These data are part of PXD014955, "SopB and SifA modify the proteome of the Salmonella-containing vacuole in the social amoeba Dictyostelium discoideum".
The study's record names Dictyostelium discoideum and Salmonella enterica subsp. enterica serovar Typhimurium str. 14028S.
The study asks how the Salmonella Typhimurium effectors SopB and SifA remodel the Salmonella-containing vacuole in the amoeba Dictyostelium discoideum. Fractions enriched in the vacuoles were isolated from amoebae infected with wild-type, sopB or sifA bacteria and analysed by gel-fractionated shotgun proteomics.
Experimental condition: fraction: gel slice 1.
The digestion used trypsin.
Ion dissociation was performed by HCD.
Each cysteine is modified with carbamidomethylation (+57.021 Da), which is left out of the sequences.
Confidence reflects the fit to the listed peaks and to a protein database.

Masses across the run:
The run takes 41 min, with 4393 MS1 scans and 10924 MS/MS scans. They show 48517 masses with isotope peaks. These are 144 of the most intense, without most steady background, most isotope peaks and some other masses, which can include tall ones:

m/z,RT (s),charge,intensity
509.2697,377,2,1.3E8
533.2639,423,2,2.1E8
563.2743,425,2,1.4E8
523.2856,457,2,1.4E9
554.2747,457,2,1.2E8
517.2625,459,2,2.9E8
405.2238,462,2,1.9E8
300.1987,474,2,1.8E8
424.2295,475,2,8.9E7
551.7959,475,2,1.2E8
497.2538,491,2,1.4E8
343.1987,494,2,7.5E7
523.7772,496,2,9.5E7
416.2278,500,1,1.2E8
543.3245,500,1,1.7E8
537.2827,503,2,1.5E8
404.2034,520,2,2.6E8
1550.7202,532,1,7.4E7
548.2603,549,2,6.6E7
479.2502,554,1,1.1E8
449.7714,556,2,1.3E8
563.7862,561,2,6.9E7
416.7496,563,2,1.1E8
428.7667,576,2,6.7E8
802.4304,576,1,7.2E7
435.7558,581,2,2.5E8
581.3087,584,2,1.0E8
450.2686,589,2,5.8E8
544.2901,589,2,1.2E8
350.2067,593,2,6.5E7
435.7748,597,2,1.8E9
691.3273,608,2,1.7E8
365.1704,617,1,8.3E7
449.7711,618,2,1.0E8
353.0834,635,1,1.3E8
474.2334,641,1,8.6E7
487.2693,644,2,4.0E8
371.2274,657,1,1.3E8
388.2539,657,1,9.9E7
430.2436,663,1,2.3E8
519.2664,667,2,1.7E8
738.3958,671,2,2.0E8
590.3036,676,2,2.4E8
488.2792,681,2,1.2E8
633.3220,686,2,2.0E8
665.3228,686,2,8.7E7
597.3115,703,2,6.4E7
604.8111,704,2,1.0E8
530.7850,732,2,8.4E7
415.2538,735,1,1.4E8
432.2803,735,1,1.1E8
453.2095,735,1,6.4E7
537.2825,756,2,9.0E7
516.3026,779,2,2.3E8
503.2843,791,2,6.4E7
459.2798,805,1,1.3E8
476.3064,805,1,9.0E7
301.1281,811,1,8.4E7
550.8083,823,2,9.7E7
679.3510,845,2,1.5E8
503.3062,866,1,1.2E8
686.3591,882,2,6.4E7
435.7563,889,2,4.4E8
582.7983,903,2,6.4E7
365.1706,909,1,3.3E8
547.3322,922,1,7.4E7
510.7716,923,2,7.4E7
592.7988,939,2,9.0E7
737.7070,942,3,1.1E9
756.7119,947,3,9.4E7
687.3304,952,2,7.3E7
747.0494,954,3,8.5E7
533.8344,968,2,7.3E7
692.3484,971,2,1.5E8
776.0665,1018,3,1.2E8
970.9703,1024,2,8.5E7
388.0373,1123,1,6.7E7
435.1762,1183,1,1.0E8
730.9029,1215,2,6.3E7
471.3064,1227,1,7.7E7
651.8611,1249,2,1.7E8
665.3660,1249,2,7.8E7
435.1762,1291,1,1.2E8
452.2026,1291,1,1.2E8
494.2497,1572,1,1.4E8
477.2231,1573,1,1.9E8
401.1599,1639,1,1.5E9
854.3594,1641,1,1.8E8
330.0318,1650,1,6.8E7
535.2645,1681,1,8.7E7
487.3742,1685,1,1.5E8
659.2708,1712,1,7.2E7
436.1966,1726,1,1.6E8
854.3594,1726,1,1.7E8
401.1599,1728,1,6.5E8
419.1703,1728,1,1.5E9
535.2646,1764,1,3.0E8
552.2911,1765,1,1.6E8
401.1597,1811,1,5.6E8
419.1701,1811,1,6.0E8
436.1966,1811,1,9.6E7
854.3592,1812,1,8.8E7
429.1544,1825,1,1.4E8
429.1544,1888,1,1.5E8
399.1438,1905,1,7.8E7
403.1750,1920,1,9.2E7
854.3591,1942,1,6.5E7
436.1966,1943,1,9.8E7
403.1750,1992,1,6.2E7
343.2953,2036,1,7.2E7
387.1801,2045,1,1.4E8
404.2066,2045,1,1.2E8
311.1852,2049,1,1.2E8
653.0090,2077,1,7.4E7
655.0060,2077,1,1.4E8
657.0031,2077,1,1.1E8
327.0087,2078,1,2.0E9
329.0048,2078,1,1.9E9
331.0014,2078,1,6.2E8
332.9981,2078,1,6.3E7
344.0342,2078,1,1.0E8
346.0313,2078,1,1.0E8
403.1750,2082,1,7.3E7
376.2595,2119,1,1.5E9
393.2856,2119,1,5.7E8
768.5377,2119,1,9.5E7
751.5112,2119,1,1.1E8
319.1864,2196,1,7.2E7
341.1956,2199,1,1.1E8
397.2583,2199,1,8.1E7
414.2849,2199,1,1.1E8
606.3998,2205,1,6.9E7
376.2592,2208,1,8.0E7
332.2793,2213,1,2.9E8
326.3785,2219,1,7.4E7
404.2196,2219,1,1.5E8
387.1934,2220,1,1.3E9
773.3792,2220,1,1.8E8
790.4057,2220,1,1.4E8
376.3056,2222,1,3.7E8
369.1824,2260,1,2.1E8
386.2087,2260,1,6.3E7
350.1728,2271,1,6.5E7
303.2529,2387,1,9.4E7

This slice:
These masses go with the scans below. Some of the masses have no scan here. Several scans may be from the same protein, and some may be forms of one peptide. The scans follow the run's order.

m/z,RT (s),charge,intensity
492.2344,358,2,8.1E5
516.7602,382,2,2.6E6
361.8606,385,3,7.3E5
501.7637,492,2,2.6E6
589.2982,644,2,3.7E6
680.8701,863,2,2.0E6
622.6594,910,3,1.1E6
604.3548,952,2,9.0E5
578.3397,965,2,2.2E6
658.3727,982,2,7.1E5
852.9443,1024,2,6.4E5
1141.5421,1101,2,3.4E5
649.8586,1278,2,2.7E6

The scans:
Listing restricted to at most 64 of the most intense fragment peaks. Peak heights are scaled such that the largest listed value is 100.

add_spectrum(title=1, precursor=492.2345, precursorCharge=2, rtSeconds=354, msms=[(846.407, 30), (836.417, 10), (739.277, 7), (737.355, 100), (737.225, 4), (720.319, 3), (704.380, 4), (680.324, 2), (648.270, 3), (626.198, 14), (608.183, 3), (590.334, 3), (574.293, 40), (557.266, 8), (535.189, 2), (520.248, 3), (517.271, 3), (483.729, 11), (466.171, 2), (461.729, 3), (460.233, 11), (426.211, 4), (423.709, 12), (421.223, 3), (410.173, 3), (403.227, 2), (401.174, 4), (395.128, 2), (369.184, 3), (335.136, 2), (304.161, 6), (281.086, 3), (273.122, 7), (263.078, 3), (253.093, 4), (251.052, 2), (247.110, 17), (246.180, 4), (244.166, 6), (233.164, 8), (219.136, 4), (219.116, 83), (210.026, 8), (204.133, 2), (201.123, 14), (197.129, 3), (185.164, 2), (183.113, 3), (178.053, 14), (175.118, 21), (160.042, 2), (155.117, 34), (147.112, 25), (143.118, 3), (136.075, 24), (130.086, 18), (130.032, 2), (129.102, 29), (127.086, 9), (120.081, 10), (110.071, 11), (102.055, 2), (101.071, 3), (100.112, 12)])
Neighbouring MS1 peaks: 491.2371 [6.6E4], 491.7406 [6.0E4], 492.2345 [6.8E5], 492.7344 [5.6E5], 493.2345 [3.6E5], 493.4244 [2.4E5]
First choice: M[Oxidation]VYGNVER
Probability: 99%
Source protein: Phospholipid-transporting ATPase (DDB_G0269380, Q55E61)
Interpreted peaks:
y1 +R	175.118
y2 +E	304.161
y3 +V	403.227
y4 +N	517.271
y5 +G	574.293
y6 +Y	737.355
y6++	369.184
y7 +V	836.417
b2 +M[Oxidation]V	247.110
b3 +Y	410.173
y5-NH3	557.266
b2-CH4SO	183.113
a2	219.116
parent-CH4SO++	460.233
YGN internal	335.136
immonium E	102.055
immonium Y	136.075

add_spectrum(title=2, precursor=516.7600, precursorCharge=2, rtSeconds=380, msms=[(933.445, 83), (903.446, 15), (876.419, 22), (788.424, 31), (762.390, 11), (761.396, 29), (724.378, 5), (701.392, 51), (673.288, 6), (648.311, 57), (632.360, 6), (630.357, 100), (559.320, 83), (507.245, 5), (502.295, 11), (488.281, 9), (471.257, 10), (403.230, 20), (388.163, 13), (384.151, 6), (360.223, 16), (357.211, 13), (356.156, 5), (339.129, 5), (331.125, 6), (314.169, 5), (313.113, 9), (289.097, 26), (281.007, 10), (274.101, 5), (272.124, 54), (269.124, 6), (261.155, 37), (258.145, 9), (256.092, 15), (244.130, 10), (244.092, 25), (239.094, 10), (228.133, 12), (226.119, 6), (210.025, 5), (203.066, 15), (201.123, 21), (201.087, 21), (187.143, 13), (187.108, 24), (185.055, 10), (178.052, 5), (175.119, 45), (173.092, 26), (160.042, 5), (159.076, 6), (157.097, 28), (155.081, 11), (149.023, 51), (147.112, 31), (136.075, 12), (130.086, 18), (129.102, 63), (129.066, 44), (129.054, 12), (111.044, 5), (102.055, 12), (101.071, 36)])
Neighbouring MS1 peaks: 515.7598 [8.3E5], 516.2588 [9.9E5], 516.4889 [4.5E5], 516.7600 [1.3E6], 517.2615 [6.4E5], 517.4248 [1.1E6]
First choice: VGDICQVNK
Probability: 99%
Source protein: Phospholipid-transporting ATPase (DDB_G0269380, Q55E61)
Interpreted peaks:
y1 +K	147.112
y2 +N	261.155
y3 +V	360.223
y4 +Q	488.281
y5 +C	648.311
y6 +I	761.396
y7 +D	876.419
y8 +G	933.445
b2 +VG	157.097
b3 +D	272.124
y1-NH3	130.086
y4-NH3	471.257
a2	129.102
a3	244.130
CQV internal	388.163
immonium Q	101.071

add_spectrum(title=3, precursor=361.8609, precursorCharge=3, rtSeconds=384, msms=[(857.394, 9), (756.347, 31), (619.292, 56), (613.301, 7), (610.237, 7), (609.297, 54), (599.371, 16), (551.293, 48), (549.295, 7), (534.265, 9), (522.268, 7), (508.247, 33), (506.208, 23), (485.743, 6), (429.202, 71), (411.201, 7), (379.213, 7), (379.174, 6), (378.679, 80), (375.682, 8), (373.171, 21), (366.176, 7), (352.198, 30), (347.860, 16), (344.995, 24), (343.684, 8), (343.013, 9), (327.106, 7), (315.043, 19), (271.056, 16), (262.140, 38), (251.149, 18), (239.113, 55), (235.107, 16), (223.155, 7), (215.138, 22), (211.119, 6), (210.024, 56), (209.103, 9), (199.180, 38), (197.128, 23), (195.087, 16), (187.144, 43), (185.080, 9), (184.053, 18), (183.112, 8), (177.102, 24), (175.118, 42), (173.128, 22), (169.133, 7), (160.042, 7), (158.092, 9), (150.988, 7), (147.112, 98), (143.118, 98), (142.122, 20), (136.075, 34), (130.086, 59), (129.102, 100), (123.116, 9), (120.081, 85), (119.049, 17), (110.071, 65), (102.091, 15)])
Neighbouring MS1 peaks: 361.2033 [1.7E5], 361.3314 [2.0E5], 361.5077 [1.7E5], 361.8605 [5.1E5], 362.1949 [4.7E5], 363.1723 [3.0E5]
First choice: IITHLDEDK
Probability: 99%
Source protein: Phospholipid-transporting ATPase (DDB_G0269380, Q55E61)
Interpreted peaks:
y1 +K	147.112
y2 +D	262.140
y4 +DE	506.208
y5 +L	619.292
y6 +H	756.347
y6++	378.679
y7 +T	857.394
y7++	429.202
y8++ +I	485.743
y1-H2O	129.102
y1-NH3	130.086
y3-H2O	373.171
a2	199.180
ITH internal	352.198
HLD internal	366.176
immonium H	110.071

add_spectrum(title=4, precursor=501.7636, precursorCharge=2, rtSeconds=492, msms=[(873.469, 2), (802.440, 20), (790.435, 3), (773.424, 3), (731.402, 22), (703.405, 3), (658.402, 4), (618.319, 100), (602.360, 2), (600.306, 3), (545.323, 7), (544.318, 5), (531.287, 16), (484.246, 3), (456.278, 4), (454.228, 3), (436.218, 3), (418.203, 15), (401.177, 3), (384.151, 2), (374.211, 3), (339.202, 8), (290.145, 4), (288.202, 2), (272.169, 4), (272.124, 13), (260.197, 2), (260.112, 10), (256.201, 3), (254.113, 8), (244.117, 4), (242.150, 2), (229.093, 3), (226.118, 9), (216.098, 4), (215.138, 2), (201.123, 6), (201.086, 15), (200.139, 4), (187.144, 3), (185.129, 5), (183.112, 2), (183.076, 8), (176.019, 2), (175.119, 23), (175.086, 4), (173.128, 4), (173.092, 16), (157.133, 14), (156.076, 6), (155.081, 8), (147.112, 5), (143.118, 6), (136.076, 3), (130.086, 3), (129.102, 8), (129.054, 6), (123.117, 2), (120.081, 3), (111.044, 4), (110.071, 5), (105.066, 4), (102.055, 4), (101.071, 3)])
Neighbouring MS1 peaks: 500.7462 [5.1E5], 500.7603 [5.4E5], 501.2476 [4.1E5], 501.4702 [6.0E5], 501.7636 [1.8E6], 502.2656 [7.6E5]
First choice: EAAISIQDR
Probability: 99%
Source protein: Phospholipid-transporting ATPase (DDB_G0269380, Q55E61)
Interpreted peaks:
y1 +R	175.119
y2 +D	290.145
y3 +Q	418.203
y4 +I	531.287
y5 +S	618.319
y6 +I	731.402
y7 +A	802.440
y8 +A	873.469
b2 +EA	201.086
b3 +A	272.124
y3-NH3	401.177
y5-H2O	600.306
b2-H2O	183.076
b3-H2O	254.113
b5-H2O	454.228
a1	102.055
a2	173.092
AI-CO internal	157.133
IS-CO internal	173.128
IS-H2O internal	183.112
AI internal	185.129
IS internal	201.123
IQ internal	242.150
immonium Q	101.071

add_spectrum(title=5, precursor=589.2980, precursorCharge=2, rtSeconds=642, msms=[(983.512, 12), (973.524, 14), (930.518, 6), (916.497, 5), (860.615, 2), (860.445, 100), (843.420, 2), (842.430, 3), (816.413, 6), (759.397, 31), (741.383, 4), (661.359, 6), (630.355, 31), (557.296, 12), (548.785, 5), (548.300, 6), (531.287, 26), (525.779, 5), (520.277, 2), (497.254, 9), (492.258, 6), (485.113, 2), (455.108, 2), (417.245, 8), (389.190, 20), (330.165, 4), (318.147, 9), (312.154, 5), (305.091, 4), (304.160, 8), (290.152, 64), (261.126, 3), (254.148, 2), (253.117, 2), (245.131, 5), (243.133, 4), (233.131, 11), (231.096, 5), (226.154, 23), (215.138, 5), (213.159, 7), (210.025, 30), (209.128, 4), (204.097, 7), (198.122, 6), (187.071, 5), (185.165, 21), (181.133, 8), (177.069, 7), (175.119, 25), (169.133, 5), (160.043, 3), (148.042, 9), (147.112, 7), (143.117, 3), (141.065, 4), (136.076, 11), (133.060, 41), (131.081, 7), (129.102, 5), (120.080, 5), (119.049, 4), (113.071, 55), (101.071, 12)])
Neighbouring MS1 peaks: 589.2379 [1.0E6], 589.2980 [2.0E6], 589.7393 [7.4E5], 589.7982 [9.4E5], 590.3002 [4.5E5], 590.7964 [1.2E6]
First choice: none found

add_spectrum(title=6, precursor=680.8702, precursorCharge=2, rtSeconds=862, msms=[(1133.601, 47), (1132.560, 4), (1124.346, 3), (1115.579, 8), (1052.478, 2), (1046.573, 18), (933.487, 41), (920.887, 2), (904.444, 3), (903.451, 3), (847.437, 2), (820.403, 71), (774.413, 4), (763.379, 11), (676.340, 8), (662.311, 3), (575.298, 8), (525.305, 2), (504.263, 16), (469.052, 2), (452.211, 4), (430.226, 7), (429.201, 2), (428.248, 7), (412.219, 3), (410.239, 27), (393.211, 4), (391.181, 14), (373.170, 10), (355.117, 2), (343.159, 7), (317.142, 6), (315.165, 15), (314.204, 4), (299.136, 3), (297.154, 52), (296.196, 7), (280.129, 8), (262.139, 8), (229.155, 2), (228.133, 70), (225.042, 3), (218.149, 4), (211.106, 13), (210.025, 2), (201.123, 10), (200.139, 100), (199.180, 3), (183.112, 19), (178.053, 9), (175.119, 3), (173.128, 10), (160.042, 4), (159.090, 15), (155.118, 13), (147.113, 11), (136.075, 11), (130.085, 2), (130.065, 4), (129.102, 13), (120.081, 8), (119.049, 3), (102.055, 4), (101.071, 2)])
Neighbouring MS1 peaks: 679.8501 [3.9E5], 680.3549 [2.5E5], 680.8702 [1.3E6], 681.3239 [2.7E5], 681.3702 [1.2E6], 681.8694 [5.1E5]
First choice: NLSLIGSTAIEDK
Probability: 99%
Source protein: Phospholipid-transporting ATPase (DDB_G0269380, Q55E61)
Interpreted peaks:
y1 +K	147.113
y2 +D	262.139
y3 +E	391.181
y4 +I	504.263
y5 +A	575.298
y6 +T	676.340
y7 +S	763.379
y8 +G	820.403
y9 +I	933.487
y10 +L	1046.573
y11 +S	1133.601
b2 +NL	228.133
b3 +S	315.165
b4 +L	428.248
y1-H2O	129.102
y1-NH3	130.085
y3-H2O	373.170
y11-H2O	1115.579
b2-NH3	211.106
b3-H2O	297.154
b4-H2O	410.239
a2	200.139
LS-CO internal	173.128
LS-H2O internal	183.112
LS internal	201.123
LSL-H2O internal	296.196
LSL internal	314.204
GSTA internal	317.142
immonium E	102.055

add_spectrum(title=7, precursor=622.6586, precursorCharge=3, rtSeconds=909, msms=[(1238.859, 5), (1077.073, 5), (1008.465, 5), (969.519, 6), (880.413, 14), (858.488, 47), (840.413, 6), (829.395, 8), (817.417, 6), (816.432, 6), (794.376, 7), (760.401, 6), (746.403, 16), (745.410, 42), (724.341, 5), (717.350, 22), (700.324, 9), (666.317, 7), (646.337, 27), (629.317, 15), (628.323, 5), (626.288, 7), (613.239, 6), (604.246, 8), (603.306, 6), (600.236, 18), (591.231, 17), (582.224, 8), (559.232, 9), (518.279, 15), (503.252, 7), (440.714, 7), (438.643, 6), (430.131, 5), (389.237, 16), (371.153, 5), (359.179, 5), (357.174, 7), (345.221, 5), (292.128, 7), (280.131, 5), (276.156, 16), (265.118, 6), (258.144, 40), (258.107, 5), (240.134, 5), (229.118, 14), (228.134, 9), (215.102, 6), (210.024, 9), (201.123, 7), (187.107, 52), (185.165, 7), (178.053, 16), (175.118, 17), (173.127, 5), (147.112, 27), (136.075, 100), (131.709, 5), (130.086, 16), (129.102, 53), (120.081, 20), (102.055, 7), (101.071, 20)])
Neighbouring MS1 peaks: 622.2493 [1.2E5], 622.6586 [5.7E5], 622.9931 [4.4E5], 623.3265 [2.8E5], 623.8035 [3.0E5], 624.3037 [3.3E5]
First choice: DVKPYNYQIVQEIEK
Probability: 99%
Source protein: Phospholipid-transporting ATPase (DDB_G0269380, Q55E61)
Interpreted peaks:
y1 +K	147.112
y2 +E	276.156
y3 +I	389.237
y4 +E	518.279
y5 +Q	646.337
y6 +V	745.410
y7 +I	858.488
b2 +DV	215.102
b5 +KPY	603.306
b6 +N	717.350
b6++	359.179
b7 +Y	880.413
b7++	440.714
b8 +Q	1008.465
y1-H2O	129.102
y1-NH3	130.086
y2-H2O	258.144
y5-H2O	628.323
y5-NH3	629.317
y8-NH3	969.519
y13-H2O++	817.417
b6-NH3	700.324
a2	187.107
VQ internal	228.134
QE internal	258.107
YQ internal	292.128
VQE internal	357.174
immonium Q	101.071
immonium E	102.055
immonium Y	136.075

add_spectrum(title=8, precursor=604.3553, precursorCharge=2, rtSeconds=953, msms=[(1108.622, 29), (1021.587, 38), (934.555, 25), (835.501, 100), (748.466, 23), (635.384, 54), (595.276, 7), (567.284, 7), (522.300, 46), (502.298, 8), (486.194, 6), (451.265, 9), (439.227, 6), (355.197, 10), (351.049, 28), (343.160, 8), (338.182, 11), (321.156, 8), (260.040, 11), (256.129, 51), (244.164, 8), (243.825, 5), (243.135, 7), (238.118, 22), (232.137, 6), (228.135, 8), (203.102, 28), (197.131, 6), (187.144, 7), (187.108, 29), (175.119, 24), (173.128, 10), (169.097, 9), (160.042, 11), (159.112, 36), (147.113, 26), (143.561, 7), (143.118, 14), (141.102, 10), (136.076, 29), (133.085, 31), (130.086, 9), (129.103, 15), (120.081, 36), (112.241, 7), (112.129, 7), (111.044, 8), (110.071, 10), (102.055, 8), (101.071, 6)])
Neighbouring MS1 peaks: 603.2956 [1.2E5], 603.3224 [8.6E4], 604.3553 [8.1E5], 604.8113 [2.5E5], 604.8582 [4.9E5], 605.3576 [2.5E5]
First choice: VSSVSLIAIYR
Probability: 99%
Source protein: Small ribosomal subunit protein uS12 (rps23, Q55A19)
Interpreted peaks:
y1 +R	175.119
y2 +Y	338.182
y3 +I	451.265
y4 +A	522.300
y5 +I	635.384
y6 +L	748.466
y7 +S	835.501
y8 +V	934.555
y9 +S	1021.587
y10 +S	1108.622
b2 +VS	187.108
y2-NH3	321.156
y9-H2O++	502.298
b2-H2O	169.097
b3-H2O	256.129
b4-H2O	355.197
a2	159.112
immonium Y	136.076

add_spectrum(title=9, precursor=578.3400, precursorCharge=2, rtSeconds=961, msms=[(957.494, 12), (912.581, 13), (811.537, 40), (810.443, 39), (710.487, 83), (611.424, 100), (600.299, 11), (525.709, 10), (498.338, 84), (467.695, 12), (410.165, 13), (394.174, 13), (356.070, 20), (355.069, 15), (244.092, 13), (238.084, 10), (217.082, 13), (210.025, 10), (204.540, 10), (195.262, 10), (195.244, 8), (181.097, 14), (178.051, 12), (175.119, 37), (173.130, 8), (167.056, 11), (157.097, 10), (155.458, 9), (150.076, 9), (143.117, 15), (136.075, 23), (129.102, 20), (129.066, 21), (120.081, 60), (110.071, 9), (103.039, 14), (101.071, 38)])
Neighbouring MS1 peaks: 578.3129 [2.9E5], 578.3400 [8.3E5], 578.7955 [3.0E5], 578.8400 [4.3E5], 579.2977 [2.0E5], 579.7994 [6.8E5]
First choice: GADTTVLPLLR
Probability: 99%
Source protein: Phospholipid-transporting ATPase (DDB_G0269380, Q55E61)
Interpreted peaks:
y1 +R	175.119
y4 +PLL	498.338
y5 +L	611.424
y6 +V	710.487
y7 +T	811.537
y8 +T	912.581
b2 +GA	129.066
b3 +D	244.092
a2	101.071
DT internal	217.082

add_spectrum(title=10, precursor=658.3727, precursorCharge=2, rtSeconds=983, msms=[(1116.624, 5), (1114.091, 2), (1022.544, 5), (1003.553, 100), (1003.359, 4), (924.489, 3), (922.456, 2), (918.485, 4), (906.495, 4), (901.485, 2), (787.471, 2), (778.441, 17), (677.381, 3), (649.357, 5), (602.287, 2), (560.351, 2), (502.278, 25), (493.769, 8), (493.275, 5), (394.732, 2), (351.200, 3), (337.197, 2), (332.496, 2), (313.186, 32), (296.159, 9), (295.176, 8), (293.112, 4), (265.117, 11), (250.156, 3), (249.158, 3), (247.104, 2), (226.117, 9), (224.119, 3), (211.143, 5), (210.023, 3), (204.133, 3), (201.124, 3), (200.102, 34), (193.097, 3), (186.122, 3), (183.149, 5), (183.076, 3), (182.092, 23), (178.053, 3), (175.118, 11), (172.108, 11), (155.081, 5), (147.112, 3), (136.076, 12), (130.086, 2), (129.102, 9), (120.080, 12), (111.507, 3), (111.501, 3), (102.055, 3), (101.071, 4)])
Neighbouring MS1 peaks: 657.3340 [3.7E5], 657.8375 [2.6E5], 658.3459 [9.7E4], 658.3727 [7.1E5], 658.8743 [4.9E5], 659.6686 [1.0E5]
First choice: QAIPQTFEILR
Probability: 98%
Source protein: Phospholipid-transporting ATPase (DDB_G0269380, Q55E61)
Interpreted peaks:
y1 +R	175.118
y6	778.441
y7 +Q	906.495
y8 +P	1003.553
y8++	502.278
y9 +I	1116.624
b2 +QA	200.102
b3 +I	313.186
y8-H2O++	493.275
y8-NH3++	493.769
b2-H2O	182.092
b2-NH3	183.076
b3-H2O	295.176
b3-NH3	296.159
a1	101.071
a2	172.108
parent-H2O++	649.357
IP-CO internal	183.149
IP internal	211.143
PQ internal	226.117
immonium E	102.055
immonium F	120.080

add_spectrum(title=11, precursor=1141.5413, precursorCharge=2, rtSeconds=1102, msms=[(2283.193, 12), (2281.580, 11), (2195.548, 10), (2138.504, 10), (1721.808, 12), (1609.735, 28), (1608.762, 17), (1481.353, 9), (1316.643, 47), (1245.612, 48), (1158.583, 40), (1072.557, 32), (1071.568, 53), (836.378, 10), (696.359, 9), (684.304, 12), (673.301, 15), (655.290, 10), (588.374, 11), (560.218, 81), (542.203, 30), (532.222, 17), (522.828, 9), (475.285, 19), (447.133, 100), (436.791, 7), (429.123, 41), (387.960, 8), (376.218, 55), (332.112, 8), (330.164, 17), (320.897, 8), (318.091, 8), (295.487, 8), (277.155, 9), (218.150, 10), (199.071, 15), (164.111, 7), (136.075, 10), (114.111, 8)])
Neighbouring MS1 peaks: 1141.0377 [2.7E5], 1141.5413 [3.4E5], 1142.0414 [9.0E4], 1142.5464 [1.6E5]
First choice: DDSEIIYEASSPDEAALVSAAK isolated at M+1
Probability: 99%
Source protein: Phospholipid-transporting ATPase (DDB_G0269380, Q55E61)
Interpreted peaks:
y2 +AK	218.150
y4 +SA	376.218
y5 +V	475.285
y6 +L	588.374
y11	1071.568
y12 +S	1158.583
y13 +S	1245.612
y14 +A	1316.643
y16 +YE	1608.762
b3 +DDS	318.091
b4 +E	447.133
b5 +I	560.218
b6 +I	673.301
b7 +Y	836.378
b4-H2O	429.123
b5-H2O	542.203
b6-H2O	655.290
a5	532.222
IY internal	277.155
SEI internal	330.164
immonium Y	136.075

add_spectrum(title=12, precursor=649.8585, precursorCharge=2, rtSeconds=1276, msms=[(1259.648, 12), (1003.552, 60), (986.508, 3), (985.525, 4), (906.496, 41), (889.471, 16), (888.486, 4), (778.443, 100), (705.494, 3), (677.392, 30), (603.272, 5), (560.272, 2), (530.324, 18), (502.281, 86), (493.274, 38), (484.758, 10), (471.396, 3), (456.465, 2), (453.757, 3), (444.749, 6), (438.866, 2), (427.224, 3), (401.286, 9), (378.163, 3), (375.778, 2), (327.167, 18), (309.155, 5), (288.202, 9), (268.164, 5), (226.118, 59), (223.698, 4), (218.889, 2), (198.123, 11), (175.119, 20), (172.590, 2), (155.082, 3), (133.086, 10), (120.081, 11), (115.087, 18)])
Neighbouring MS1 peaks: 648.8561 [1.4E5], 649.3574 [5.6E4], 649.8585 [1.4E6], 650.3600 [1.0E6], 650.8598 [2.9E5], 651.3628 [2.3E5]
Relative to scan 10, the neutral mass is about 17.03 Da lighter. Recurring here: that scan's y1, y6, y7, y8 and y8++.
First choice: [Gln->pyro-Glu]-QAIPQTFEILR
Probability: 99%
Source protein: Phospholipid-transporting ATPase (DDB_G0269380, Q55E61)
Interpreted peaks:
y1 +R	175.119
y2 +L	288.202
y3 +I	401.286
y4 +E	530.324
y5 +F	677.392
y6 +T	778.443
y7 +Q	906.496
y7++	453.757
y8 +P	1003.552
y8++	502.281
y7-H2O	888.486
y7-NH3	889.471
y7-H2O++	444.749
y8-H2O++	493.274
a2	155.082
a3	268.164
PQ-CO internal	198.123
PQ internal	226.118
PQT-H2O internal	309.155
PQT internal	327.167
TFE internal	378.163
PQTFE internal	603.272
immonium F	120.081

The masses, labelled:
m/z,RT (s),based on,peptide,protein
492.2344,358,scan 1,M[Oxidation]VYGNVER,Phospholipid-transporting ATPase (Q55E61)
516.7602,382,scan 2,VGDICQVNK,Phospholipid-transporting ATPase (Q55E61)
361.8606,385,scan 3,IITHLDEDK,Phospholipid-transporting ATPase (Q55E61)
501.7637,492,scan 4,EAAISIQDR,Phospholipid-transporting ATPase (Q55E61)
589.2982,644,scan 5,unassigned,-
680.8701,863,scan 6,NLSLIGSTAIEDK,Phospholipid-transporting ATPase (Q55E61)
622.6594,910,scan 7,DVKPYNYQIVQEIEK,Phospholipid-transporting ATPase (Q55E61)
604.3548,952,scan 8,VSSVSLIAIYR,rps23
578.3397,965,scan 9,GADTTVLPLLR,Phospholipid-transporting ATPase (Q55E61)
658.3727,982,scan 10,QAIPQTFEILR,Phospholipid-transporting ATPase (Q55E61)
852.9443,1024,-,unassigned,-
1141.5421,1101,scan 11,DDSEIIYEASSPDEAALVSAAK isolated at M+1,Phospholipid-transporting ATPase (Q55E61)
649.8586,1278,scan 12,[Gln->pyro-Glu]-QAIPQTFEILR,Phospholipid-transporting ATPase (Q55E61)

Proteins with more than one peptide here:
- Scans 1, 2, 3, 4, 6, 7, 9, 10, 11 and 12: 9 peptides of Phospholipid-transporting ATPase (DDB_G0269380, Q55E61). These scans cover residues 282-290, 327-337, 560-567, 598-606, 635-656, 713-723, 769-777, 791-803 and 1221-1235 of its 1313 residues.